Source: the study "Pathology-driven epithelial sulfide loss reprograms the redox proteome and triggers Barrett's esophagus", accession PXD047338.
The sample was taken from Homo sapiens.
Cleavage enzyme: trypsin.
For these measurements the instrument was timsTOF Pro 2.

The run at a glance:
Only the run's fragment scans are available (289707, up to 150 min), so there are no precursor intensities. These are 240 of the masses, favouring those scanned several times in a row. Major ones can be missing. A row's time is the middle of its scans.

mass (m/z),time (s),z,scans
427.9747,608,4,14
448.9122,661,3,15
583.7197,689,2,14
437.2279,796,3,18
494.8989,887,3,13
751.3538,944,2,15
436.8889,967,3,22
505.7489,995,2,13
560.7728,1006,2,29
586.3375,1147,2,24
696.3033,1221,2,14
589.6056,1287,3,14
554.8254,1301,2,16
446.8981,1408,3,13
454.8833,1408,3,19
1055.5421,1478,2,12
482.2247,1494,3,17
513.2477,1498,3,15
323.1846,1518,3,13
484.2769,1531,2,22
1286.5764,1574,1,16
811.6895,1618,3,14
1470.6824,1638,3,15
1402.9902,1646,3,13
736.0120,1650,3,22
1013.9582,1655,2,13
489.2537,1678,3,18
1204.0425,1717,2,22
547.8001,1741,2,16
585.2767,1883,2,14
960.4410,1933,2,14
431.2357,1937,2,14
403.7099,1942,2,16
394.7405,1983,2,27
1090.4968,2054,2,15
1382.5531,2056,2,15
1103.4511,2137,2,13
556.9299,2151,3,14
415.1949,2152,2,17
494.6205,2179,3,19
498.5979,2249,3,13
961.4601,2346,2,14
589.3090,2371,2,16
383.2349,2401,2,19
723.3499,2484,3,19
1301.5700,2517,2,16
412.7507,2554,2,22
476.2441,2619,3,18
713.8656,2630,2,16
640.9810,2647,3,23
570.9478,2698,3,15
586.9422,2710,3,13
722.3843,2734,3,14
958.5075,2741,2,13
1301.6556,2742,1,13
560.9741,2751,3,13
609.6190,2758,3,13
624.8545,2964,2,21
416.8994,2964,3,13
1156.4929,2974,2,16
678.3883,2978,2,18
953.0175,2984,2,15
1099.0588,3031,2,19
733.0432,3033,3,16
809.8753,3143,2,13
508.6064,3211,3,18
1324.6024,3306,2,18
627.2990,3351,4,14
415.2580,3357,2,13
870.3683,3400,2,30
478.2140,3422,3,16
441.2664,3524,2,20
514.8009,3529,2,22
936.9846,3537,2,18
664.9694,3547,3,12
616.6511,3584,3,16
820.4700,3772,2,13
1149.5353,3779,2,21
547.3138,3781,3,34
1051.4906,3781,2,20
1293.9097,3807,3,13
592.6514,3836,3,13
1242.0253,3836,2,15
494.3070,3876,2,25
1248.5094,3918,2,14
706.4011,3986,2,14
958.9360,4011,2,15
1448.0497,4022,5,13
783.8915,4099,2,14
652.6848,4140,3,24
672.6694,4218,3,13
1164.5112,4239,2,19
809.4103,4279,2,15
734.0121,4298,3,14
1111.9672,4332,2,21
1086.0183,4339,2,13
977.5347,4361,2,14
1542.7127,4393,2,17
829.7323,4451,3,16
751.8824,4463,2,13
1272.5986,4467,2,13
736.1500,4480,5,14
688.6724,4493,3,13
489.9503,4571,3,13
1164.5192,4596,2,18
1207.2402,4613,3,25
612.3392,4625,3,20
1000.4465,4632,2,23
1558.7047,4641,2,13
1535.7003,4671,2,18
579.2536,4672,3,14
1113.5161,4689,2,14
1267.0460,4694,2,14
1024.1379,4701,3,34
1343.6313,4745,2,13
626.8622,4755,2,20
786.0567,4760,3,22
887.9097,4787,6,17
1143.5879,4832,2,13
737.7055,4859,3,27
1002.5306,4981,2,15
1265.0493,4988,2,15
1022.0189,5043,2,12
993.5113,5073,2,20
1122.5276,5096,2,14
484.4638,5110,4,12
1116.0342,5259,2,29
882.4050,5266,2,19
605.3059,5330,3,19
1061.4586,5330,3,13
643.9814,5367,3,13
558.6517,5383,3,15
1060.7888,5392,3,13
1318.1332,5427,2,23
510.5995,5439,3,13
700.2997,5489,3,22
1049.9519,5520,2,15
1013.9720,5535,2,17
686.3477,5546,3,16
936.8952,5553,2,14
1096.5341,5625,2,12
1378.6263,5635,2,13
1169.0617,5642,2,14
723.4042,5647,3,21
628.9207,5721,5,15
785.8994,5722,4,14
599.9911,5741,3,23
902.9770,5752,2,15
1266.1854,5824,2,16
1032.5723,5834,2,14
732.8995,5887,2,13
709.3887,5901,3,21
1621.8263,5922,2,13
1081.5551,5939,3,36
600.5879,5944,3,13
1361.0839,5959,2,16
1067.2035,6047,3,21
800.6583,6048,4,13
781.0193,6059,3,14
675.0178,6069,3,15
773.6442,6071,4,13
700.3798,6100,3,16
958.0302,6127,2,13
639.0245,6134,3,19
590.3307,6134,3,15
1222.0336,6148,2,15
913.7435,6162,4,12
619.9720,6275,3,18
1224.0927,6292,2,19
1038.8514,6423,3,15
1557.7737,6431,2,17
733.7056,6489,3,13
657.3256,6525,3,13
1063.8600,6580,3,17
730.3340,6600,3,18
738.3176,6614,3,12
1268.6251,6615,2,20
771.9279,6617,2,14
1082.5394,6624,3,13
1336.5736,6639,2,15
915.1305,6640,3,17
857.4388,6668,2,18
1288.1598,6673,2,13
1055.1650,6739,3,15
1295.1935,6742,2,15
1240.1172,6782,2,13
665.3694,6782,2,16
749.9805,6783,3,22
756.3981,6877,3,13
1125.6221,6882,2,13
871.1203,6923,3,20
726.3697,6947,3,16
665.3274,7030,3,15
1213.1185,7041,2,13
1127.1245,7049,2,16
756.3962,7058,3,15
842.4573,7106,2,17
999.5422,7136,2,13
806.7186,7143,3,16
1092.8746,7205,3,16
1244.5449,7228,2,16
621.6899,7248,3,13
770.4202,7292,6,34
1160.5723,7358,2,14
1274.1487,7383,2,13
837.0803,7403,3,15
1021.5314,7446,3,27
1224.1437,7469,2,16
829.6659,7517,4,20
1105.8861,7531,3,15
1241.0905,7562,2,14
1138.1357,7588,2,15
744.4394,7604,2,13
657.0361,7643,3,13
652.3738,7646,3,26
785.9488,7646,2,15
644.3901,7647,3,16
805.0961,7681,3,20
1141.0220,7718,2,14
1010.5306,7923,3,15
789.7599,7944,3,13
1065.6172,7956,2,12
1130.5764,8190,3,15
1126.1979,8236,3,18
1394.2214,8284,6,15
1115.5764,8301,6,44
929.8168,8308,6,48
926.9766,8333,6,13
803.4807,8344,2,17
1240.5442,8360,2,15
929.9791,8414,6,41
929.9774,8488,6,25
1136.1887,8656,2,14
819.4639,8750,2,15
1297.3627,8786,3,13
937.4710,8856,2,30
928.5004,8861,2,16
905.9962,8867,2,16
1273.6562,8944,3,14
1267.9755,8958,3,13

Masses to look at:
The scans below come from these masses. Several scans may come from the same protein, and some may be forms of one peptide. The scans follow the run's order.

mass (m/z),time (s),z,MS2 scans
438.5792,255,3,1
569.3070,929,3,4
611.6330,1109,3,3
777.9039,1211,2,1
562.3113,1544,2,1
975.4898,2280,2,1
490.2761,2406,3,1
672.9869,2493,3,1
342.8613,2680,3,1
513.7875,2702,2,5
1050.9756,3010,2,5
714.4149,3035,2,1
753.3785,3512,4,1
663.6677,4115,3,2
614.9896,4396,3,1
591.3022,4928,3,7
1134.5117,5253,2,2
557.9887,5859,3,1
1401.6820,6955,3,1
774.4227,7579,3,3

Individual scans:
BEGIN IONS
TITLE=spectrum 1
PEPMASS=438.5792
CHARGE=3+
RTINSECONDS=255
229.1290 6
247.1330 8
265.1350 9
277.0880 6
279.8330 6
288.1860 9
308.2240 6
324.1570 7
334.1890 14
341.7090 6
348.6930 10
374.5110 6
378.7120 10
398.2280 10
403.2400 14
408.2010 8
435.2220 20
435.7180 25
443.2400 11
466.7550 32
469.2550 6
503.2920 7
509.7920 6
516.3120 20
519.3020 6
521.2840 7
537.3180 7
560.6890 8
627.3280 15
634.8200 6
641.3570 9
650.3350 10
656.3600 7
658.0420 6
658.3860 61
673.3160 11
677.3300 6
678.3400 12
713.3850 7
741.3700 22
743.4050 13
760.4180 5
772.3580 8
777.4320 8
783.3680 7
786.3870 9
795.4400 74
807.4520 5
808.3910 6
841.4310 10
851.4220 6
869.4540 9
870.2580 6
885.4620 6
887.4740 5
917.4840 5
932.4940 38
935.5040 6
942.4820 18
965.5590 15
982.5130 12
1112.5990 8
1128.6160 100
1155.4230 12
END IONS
Peak labels:
334.19 internal PVH
398.23 y7 2+
466.76 y8 2+
519.30 b5
641.36 y6-NH3
656.36 b6
658.39 y6
713.39 b7
795.44 y7
932.49 y8
1128.62 y10
Hits:
1. GKPVHHGVNQLK: tentative, 50%
Protein: Large ribosomal subunit protein eL15 (RPL15, P61313), if the peptide is right

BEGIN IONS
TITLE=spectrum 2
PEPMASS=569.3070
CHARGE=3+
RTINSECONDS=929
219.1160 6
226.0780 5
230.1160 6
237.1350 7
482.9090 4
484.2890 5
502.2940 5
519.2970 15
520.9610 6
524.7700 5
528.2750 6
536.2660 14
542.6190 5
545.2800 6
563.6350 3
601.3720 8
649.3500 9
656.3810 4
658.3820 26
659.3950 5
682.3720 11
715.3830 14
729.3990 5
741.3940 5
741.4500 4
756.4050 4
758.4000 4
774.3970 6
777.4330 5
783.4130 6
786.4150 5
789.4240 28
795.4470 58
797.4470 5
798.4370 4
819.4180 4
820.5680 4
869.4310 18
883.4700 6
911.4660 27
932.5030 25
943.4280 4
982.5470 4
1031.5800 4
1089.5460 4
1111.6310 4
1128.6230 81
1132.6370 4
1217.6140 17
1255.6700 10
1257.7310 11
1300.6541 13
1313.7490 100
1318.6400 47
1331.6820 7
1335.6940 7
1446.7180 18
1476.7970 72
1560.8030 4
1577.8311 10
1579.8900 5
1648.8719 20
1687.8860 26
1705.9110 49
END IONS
Peak labels:
230.12 b3
237.14 internal VH
484.29 y4-H2O
502.29 y4
524.77 b10 2+
563.64 prec-NH3 3+
601.37 y5
658.38 y6
756.41 b8-H2O
789.42 y14 2+
795.45 y7
883.47 a9
911.47 b9
932.50 y8
1031.58 y9
1128.62 y10
1300.65 b13-H2O
1313.75 y12
1318.64 b13
1446.72 b14
1476.80 y13
1560.80 y14-NH3
1577.83 y14
1648.87 y15
1705.91 prec
Hits:
1. GATYGKPVHHGVNQLK: confident, 99%
Protein: Large ribosomal subunit protein eL15 (RPL15, P61313)

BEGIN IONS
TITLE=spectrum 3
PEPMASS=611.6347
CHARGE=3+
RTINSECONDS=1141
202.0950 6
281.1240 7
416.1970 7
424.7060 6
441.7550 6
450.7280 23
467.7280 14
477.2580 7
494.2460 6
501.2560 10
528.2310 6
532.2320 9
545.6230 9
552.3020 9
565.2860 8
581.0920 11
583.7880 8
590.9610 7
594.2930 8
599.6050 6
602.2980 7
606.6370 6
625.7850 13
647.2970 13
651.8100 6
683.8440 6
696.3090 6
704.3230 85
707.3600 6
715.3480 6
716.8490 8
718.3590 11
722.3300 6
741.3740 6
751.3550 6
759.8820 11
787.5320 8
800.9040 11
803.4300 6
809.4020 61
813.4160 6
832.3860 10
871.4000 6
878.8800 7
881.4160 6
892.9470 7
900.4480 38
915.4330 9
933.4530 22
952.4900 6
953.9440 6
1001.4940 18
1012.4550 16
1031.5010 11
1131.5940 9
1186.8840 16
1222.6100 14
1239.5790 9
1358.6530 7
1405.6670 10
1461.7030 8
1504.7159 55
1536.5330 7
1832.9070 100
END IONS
Peak labels:
450.73 y10 2+
501.26 y11 2+
565.29 b11 2+
594.29 b6
647.30 y7
704.32 y8
715.35 b15 2+
800.90 y17-NH3 2+
809.40 y17 2+
832.39 b8
900.45 y10
915.43 b9-H2O
933.45 b9
1001.49 y11
1239.58 y13
1358.65 b14
1504.72 y16
Hits:
1. SQLGAHHTTPVGDGAAGTR: fairly confident, 90%
Protein: Transmembrane protein 41B (TMEM41B, Q5BJD5)

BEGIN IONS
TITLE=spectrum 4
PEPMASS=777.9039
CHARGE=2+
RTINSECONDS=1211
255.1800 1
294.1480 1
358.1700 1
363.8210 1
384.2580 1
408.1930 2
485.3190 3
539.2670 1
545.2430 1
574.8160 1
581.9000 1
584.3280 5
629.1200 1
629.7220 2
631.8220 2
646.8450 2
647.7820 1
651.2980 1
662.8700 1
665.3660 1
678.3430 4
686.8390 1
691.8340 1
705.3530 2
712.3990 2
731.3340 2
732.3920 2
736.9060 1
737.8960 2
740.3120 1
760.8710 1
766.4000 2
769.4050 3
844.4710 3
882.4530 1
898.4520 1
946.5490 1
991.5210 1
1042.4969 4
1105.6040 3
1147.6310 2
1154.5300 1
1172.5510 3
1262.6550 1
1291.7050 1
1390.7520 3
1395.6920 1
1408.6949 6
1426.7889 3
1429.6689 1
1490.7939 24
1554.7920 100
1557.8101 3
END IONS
Peak labels:
294.15 y2
384.26 b4
408.19 y3
545.24 y4
678.34 y12 2+
705.35 y13-NH3 2+
712.40 b7
769.41 prec-NH3 2+
1042.50 y9
1147.63 b11
1154.53 y10-NH3
1408.69 b13
Hits:
1. KAALEAQNALHNM[+15.9949]K: fairly confident, 90%
Protein: CUGBP Elav-like family member 1 (CELF1, Q92879)

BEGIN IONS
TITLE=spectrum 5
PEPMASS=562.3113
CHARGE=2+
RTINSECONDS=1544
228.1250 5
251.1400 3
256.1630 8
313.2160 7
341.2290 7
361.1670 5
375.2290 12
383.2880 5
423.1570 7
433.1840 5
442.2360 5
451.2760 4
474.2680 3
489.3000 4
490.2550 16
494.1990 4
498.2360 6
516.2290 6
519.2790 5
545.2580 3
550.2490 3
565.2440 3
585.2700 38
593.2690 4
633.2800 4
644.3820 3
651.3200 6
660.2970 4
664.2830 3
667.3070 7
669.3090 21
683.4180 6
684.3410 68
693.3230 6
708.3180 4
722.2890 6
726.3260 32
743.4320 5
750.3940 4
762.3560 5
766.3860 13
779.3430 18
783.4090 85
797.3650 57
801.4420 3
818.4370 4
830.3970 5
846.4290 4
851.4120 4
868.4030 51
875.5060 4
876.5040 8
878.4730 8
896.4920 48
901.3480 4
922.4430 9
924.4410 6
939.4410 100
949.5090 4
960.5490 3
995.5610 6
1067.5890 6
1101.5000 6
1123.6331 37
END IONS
Peak labels:
498.24 y4
585.27 y5
684.34 y6
766.39 y7-NH3
783.41 y7
878.47 b9
896.49 y8
949.51 b10
995.56 y9
Hits:
1. GAVIVVSHDAR: confident, 99%
Protein: ATP-binding cassette sub-family F member 1 (ABCF1, Q8NE71)

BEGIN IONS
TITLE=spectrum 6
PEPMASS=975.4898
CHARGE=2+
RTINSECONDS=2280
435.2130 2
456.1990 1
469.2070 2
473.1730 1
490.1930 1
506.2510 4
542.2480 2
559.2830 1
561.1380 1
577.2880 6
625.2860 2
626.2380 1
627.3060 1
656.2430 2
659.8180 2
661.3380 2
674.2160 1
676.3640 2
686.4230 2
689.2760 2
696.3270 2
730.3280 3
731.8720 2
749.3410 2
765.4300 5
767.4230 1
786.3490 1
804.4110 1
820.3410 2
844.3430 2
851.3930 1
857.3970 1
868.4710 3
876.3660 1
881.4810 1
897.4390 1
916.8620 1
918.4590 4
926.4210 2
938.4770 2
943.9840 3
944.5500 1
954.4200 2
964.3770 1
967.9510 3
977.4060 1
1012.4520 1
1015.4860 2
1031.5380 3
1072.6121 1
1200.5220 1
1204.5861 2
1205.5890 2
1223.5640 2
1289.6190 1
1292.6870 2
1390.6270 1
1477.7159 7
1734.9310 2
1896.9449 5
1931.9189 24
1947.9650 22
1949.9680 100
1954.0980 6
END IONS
Peak labels:
435.21 y5
456.20 b5-NH3
506.25 y6
542.25 b6-H2O
559.28 y7-H2O
577.29 y7
730.33 b8-H2O
804.41 y10
918.46 y11
1031.54 y12
1289.62 y15
1477.72 y17
Hits:
1. QSSAVSTSGNLNGGIAAGSSGK: fairly confident, 90%
Protein: Set1/Ash2 histone methyltransferase complex subunit ASH2 (ASH2L, Q9UBL3)

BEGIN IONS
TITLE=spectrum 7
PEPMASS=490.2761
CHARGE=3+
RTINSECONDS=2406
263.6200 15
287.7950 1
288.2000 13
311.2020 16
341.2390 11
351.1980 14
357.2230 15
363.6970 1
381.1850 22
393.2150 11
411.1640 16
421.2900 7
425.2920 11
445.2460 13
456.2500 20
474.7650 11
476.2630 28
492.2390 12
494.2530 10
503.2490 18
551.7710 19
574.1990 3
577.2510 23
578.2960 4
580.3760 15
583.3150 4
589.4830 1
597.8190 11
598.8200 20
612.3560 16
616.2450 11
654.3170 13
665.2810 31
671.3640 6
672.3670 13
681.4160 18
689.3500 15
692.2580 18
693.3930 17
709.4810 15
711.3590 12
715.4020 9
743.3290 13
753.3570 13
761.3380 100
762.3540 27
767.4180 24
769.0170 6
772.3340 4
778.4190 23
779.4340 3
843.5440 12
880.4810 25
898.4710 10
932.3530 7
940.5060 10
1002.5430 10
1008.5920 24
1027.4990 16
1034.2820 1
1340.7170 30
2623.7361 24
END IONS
Peak labels:
351.20 b4-NH3
577.25 y4
578.30 y10-NH3 2+
580.38 b6
743.33 y6-H2O
761.34 y6
1002.54 y8
1340.72 y12
Hits:
1. KPAAVLKPSDWEK: tentative, 60%
Protein: 5'-3' exoribonuclease 2 (XRN2, Q9H0D6), if the peptide is right

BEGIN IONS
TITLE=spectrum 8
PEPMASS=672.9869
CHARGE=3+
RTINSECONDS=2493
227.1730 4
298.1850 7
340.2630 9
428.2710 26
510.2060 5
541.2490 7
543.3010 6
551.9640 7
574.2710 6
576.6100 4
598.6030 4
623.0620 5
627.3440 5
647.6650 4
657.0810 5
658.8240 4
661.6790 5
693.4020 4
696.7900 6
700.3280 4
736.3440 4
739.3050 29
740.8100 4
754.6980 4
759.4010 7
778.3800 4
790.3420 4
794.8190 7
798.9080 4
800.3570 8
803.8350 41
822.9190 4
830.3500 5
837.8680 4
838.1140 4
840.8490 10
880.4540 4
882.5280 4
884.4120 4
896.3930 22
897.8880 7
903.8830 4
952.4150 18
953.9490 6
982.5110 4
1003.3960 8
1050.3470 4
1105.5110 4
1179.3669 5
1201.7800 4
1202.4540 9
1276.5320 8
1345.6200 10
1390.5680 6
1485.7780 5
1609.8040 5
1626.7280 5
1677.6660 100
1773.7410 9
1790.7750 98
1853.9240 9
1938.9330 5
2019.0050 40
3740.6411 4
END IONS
Peak labels:
227.17 b2
340.26 b3
428.27 y3
543.30 y4
739.31 y13 2+
794.82 y14-H2O 2+
803.84 y14 2+
830.35 y15-H2O 2+
952.42 y17 2+
1276.53 y11
1390.57 y12
1677.67 y15
1773.74 y16-NH3
1790.78 y16
Hits:
1. ILLAESNSADDETDDPRR: fairly confident, 90%
Protein: 2'-5'-oligoadenylate synthase 1 (OAS1, P00973)

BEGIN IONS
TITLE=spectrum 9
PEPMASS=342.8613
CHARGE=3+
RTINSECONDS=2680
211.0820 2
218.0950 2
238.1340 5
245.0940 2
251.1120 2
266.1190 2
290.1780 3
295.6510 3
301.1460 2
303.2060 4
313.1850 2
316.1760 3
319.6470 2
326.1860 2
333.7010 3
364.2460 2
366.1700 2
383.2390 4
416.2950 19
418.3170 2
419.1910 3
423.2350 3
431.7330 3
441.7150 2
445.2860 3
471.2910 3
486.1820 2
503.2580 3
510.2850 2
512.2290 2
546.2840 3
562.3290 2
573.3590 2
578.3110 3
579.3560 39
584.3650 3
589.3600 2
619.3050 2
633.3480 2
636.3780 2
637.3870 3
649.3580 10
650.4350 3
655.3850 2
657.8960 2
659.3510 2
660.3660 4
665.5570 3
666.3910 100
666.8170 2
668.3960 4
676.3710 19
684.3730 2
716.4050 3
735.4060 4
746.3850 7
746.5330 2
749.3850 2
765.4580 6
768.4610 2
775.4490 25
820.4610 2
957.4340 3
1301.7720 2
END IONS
Peak labels:
245.09 b2-NH3
333.70 y5 2+
383.24 y6 2+
416.30 y3
562.33 y4-NH3
579.36 y4
649.36 y5-NH3
666.39 y5
765.46 y6
Hits:
1. FNVSYLKR: confident, 99%
Protein: Galectin-10 (CLC, Q05315)

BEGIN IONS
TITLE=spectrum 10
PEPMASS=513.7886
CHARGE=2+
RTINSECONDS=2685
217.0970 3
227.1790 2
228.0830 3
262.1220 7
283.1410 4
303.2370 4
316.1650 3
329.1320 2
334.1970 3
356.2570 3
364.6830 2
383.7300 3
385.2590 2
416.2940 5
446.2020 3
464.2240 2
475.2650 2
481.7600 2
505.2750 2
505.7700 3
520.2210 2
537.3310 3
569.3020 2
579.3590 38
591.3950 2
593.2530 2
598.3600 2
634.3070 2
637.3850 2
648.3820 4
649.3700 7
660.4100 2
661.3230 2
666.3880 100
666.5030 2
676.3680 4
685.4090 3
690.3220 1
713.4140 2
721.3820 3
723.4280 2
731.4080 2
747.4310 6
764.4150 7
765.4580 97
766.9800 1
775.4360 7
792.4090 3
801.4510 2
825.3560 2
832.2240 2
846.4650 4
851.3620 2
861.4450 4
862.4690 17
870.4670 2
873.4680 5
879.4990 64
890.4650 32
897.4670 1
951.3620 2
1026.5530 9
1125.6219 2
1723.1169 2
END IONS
Same neutral mass as scan 9, in a different charge state and at about the same time. Recurring here: scan 9's y3, y4, y5 and y6.
Peak labels:
416.29 y3
505.28 prec-NH3 2+
579.36 y4
648.38 y5-H2O
649.37 y5-NH3
666.39 y5
765.46 y6
862.47 y7-NH3
879.50 y7
Hits:
1. FNVSYLKR: confident, 99%
Protein: Galectin-10 (CLC, Q05315)

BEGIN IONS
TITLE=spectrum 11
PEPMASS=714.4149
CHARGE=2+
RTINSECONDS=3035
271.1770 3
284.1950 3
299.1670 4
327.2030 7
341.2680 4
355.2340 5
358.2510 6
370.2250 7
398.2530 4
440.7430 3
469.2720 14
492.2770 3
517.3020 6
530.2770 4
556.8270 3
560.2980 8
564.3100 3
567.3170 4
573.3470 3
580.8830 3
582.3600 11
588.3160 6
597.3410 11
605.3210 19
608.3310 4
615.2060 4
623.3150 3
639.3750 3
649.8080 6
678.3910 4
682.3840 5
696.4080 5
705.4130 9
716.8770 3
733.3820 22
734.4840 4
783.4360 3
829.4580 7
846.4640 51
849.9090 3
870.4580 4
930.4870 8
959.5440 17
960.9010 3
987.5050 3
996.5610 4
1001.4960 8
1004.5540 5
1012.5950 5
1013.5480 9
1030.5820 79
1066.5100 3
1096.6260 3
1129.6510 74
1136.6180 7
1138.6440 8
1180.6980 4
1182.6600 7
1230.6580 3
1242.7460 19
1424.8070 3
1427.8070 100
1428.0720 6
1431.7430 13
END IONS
Peak labels:
271.18 a3
284.20 internal IVA
299.17 b3
355.23 internal ILQ
469.27 b5
582.36 b6
605.32 y5
705.41 prec-H2O 2+
733.38 y6
846.46 y7
959.54 y8
1013.55 y9-NH3
1030.58 y9
1129.65 y10
1242.75 y11
1427.81 prec
Hits:
1. GQIVAILQNKDTK: confident, 99%
Protein: Rho guanine nucleotide exchange factor 37 (ARHGEF37, A1IGU5)

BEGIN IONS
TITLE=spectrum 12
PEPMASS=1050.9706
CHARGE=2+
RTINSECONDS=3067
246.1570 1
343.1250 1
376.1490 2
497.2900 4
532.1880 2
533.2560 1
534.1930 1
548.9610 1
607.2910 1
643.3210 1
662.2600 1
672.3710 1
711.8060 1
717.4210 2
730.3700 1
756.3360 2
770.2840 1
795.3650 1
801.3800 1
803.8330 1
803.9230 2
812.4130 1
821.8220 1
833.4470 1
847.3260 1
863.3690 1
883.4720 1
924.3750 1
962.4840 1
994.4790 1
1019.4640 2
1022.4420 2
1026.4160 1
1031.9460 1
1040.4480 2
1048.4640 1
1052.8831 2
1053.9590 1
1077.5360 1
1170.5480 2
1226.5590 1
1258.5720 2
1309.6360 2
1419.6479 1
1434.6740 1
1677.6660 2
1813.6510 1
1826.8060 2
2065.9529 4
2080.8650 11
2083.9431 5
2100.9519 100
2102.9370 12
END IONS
Peak labels:
246.16 y2
376.15 b3
717.42 y7
863.37 b8
1026.42 b9
1309.64 y12
2100.95 prec
Hits:
1. IM[+15.9949]DSSQNAYNEDTSALVAR: fairly confident, 90%
Protein: DNA replication complex GINS protein PSF3 (GINS3, Q9BRX5)

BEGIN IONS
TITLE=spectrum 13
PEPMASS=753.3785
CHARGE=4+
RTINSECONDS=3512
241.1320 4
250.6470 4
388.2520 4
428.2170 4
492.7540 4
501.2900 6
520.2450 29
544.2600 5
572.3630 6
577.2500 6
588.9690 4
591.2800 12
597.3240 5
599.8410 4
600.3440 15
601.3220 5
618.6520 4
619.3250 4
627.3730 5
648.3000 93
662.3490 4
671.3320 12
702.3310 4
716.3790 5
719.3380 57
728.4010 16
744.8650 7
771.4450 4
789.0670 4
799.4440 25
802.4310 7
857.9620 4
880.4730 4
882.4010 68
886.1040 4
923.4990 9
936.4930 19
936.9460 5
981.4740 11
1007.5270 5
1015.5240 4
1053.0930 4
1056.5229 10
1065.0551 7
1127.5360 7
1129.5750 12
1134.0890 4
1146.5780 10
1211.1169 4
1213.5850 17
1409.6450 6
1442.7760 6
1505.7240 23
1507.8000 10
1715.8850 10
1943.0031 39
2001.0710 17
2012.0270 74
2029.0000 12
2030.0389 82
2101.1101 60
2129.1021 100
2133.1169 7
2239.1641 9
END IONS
Peak labels:
520.25 y6
591.28 y7
600.34 b6
648.30 y8
719.34 y9
728.40 b7
771.45 a8
799.44 b8
882.40 y10
936.49 b19 2+
981.47 y11
1015.52 b21 2+
1065.06 b22 2+
1129.58 b11-NH3
1146.58 b11
1943.00 b20
2012.03 b21-H2O
2030.04 b21
2101.11 a22
2129.10 b22
Hits:
1. RSLGSVQAPSYGARPVSSAASVYAGAGGSGSR: fairly confident, 90%
Protein: Keratin, type I cytoskeletal 18 (KRT18, P05783) (or a close relative)

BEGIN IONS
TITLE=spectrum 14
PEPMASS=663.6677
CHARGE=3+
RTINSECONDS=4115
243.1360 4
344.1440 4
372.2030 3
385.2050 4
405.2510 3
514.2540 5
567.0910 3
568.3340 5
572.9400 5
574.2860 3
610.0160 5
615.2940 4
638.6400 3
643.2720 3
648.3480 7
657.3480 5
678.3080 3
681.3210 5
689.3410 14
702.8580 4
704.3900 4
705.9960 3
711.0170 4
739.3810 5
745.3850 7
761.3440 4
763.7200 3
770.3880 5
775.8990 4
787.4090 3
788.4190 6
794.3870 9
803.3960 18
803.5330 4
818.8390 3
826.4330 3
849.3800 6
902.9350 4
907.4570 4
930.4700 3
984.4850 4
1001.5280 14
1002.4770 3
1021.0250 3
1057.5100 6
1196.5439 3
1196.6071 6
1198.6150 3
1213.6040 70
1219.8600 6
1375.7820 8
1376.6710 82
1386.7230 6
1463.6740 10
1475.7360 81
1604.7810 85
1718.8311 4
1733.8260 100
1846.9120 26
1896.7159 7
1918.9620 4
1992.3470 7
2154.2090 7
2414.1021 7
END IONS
Peak labels:
385.21 b4
514.25 b5
787.41 y6
794.39 y13-NH3 2+
1001.53 y8
1213.60 y10
1376.67 y11
1475.74 y12
1604.78 y13
1733.83 y14
1846.91 y15
Hits:
1. AALEEVYPDLTPEETRR: confident, 99%
Protein: 5'-3' exoribonuclease 2 (XRN2, Q9H0D6)

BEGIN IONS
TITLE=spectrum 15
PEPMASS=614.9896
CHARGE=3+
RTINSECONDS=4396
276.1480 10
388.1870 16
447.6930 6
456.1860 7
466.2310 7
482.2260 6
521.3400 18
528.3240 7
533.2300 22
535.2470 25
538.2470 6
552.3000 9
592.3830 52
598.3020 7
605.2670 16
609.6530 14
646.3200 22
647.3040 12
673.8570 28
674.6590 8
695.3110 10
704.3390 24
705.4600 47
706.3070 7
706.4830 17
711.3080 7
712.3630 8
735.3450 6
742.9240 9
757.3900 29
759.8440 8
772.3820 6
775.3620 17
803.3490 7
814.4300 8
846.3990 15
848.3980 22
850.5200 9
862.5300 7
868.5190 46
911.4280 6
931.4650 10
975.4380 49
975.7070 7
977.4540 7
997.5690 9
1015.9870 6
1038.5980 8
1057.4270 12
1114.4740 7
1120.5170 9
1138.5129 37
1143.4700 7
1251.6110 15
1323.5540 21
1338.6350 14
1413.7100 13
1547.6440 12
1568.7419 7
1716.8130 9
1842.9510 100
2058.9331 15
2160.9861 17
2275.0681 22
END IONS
Peak labels:
388.19 b6 2+
521.34 y4
533.23 b4
592.38 y5
646.32 b5
705.46 y6
775.36 b6
846.40 b7
868.52 y7
975.44 b8
997.57 y8
1120.52 b9-H2O
1138.51 b9
1251.61 b10
1568.74 b13
1842.95 prec
Hits:
1. M[+15.9949]KQELEAEYLAVFKK: confident, 99%
Protein: Sorting nexin-5 (SNX5, Q9Y5X3)

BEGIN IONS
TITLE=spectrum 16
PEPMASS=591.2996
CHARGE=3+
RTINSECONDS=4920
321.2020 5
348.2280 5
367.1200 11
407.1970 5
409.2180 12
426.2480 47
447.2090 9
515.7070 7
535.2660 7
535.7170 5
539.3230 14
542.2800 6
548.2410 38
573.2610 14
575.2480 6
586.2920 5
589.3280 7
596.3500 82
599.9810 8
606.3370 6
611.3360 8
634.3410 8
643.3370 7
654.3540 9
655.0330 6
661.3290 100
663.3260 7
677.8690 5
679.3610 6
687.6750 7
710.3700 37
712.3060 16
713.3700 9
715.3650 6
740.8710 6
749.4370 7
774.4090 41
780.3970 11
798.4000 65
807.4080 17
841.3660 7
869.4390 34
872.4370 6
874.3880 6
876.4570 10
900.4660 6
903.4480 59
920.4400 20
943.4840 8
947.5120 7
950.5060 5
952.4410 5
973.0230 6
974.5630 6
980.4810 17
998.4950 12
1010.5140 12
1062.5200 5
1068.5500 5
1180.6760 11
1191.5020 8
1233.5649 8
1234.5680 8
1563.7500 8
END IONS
Peak labels:
409.22 b4-H2O
661.33 y5
774.41 y6
869.44 b8
903.45 y7
980.48 b9-H2O
998.50 b9
Hits:
1. AQVQAEIEELQEQTR: tentative, 60%
Protein: Outer dynein arm-docking complex subunit 1 (ODAD1, Q96M63), if the peptide is right

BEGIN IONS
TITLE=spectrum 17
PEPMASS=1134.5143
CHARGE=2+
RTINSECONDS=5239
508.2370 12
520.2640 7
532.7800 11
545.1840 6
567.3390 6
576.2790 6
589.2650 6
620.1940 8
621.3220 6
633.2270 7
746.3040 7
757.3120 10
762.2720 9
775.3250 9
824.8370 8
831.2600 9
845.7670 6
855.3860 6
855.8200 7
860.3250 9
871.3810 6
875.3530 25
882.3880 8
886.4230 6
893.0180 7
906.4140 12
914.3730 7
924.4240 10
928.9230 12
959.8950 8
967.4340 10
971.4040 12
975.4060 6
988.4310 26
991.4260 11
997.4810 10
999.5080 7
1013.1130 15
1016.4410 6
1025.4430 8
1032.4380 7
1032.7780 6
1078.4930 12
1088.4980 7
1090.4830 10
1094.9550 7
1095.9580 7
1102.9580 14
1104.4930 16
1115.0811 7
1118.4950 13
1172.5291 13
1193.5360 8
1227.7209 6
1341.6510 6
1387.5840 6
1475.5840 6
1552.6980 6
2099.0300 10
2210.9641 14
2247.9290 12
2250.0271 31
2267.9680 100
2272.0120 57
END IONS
Peak labels:
508.24 y5
621.32 y6
633.23 b5
762.27 b6
875.35 b7
971.40 b8-NH3
988.43 b8
1193.54 y12
Hits:
1. QNEM[+15.9949]NELISDSGQNAITGFPS: fairly confident, 90%
Protein: Gap junction beta-6 protein (GJB6, O95452)

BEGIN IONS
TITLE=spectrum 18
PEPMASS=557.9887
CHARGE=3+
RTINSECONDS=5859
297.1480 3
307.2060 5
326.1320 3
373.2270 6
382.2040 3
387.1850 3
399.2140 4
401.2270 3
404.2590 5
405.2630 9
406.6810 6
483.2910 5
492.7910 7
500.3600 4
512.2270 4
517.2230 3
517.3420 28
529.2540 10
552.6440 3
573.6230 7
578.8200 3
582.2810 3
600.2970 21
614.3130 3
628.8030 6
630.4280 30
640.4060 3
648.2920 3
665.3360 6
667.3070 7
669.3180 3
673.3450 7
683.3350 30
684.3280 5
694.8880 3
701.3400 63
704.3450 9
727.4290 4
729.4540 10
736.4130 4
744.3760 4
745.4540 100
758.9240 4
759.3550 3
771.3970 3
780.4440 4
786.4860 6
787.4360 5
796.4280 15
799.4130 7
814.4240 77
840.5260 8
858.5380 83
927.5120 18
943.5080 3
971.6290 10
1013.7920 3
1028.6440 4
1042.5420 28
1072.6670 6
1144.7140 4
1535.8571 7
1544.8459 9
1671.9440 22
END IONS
Peak labels:
307.21 y6-NH3 2+
373.23 y7 2+
630.43 y6
673.35 a6
683.34 b6-H2O
684.33 b6-NH3
701.34 b6
727.43 y13 2+
745.45 y7
796.43 b7-H2O
814.42 b7
840.53 y8-H2O
858.54 y8
927.51 b8
971.63 y9
1042.54 b9
Hits:
1. M[+15.9949]AQTPRLIDGIVLTK: leaning, 70%
2. MAQTP[+15.9949]RLIDGIVLTK: doubtful, 5%
Positional isomers that this scan does not fully resolve.
Protein: Signal recognition particle receptor subunit alpha (SRPRA, P08240), if the peptide is right

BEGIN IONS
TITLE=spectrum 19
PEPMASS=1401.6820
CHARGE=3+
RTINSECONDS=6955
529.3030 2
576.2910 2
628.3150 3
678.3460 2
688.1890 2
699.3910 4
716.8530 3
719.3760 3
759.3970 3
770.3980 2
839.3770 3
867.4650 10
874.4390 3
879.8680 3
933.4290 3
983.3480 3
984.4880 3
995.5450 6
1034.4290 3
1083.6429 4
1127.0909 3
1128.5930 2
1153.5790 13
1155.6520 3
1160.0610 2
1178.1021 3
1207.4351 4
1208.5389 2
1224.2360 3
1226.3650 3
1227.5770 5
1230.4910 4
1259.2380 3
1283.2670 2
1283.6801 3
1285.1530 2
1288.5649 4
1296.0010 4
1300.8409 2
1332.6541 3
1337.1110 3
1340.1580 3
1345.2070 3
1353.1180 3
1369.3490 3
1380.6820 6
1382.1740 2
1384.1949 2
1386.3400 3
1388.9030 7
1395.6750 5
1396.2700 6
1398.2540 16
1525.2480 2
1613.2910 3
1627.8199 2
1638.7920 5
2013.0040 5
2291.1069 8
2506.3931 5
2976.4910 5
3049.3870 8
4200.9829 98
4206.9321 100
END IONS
Peak labels:
628.32 b5
699.39 y6
839.38 b8-H2O
867.47 y8
995.55 y9
1153.58 y11
1208.54 b12-H2O
1384.19 y26 2+
1395.68 prec-H2O 3+
1638.79 b16
2013.00 y19
Hits:
1. YTLSYTAGPQGSPLSDPDVQITGNN[+0.9840]IM[+15.9949]LVASQPALQGPER: doubtful, 25%
2. YTLSYTAGPQGSPLSDPDVQITGN[+0.9840]NIM[+15.9949]LVASQPALQGPER: doubtful, 20%
Positional isomers that this scan does not fully resolve.
Protein: Basement membrane-specific heparan sulfate proteoglycan core protein (HSPG2, P98160), if the peptide is right

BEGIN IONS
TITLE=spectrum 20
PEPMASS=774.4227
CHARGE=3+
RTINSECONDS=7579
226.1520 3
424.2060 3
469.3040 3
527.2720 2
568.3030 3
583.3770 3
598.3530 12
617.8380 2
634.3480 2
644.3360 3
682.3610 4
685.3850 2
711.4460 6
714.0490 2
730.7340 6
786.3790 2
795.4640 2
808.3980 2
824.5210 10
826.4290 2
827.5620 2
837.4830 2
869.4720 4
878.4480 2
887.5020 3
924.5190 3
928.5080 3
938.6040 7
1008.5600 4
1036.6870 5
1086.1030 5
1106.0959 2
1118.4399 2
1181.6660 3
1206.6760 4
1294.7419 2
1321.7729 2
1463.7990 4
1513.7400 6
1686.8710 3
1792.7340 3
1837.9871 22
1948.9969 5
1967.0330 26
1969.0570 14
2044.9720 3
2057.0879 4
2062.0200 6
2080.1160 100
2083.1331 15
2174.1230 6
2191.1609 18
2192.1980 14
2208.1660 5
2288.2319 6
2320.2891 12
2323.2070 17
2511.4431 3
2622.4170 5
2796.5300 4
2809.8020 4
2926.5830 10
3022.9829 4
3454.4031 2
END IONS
Peak labels:
568.30 b5-NH3
924.52 y7
1181.67 y9
1294.74 y10
1837.99 y15
1949.00 y16-H2O
1967.03 y16
2080.12 y17
2191.16 y18-NH3
2208.17 y18
Hits:
1. LQLETEIEALKEELLFM[+15.9949]KK: fairly confident, 90%
Protein: Keratin, type I cytoskeletal 18 (KRT18, P05783) (or a close relative)

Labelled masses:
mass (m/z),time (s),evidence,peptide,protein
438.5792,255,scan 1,GKPVHHGVNQLK (uncertain),"RPL15, if the peptide is right"
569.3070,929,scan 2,GATYGKPVHHGVNQLK,RPL15
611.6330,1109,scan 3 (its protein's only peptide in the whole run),SQLGAHHTTPVGDGAAGTR,TMEM41B (rests on one peptide)
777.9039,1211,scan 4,KAALEAQNALHNM[+15.9949]K,CELF1
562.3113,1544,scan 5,GAVIVVSHDAR,ABCF1
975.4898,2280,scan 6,QSSAVSTSGNLNGGIAAGSSGK,ASH2L
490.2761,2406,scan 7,KPAAVLKPSDWEK (uncertain),"XRN2, if the peptide is right"
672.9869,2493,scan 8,ILLAESNSADDETDDPRR,OAS1
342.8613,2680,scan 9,FNVSYLKR,CLC
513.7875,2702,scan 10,FNVSYLKR,CLC
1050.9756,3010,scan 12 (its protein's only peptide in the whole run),IM[+15.9949]DSSQNAYNEDTSALVAR,GINS3 (rests on one peptide)
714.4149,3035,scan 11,GQIVAILQNKDTK,ARHGEF37
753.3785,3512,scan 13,RSLGSVQAPSYGARPVSSAASVYAGAGGSGSR,KRT18 (or a close relative)
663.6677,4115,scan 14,AALEEVYPDLTPEETRR,XRN2
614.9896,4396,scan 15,M[+15.9949]KQELEAEYLAVFKK,SNX5
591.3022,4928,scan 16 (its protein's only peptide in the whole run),AQVQAEIEELQEQTR (uncertain),"ODAD1, if the peptide is right (rests on one peptide)"
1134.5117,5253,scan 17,QNEM[+15.9949]NELISDSGQNAITGFPS,GJB6
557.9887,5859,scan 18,M[+15.9949]AQTPRLIDGIVLTK (uncertain),"SRPRA, if the peptide is right"
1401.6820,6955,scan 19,YTLSYTAGPQGSPLSDPDVQITGNN[+0.9840]IM[+15.9949]LVASQPALQGPER (only a guess),"HSPG2, if the peptide is right"
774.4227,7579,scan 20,LQLETEIEALKEELLFM[+15.9949]KK,KRT18 (or a close relative)

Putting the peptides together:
- Scans 13 and 20: 2 peptides of Keratin, type I cytoskeletal 18 (KRT18, P05783). These scans cover residues 14-45 and 197-215 of its 430 residues.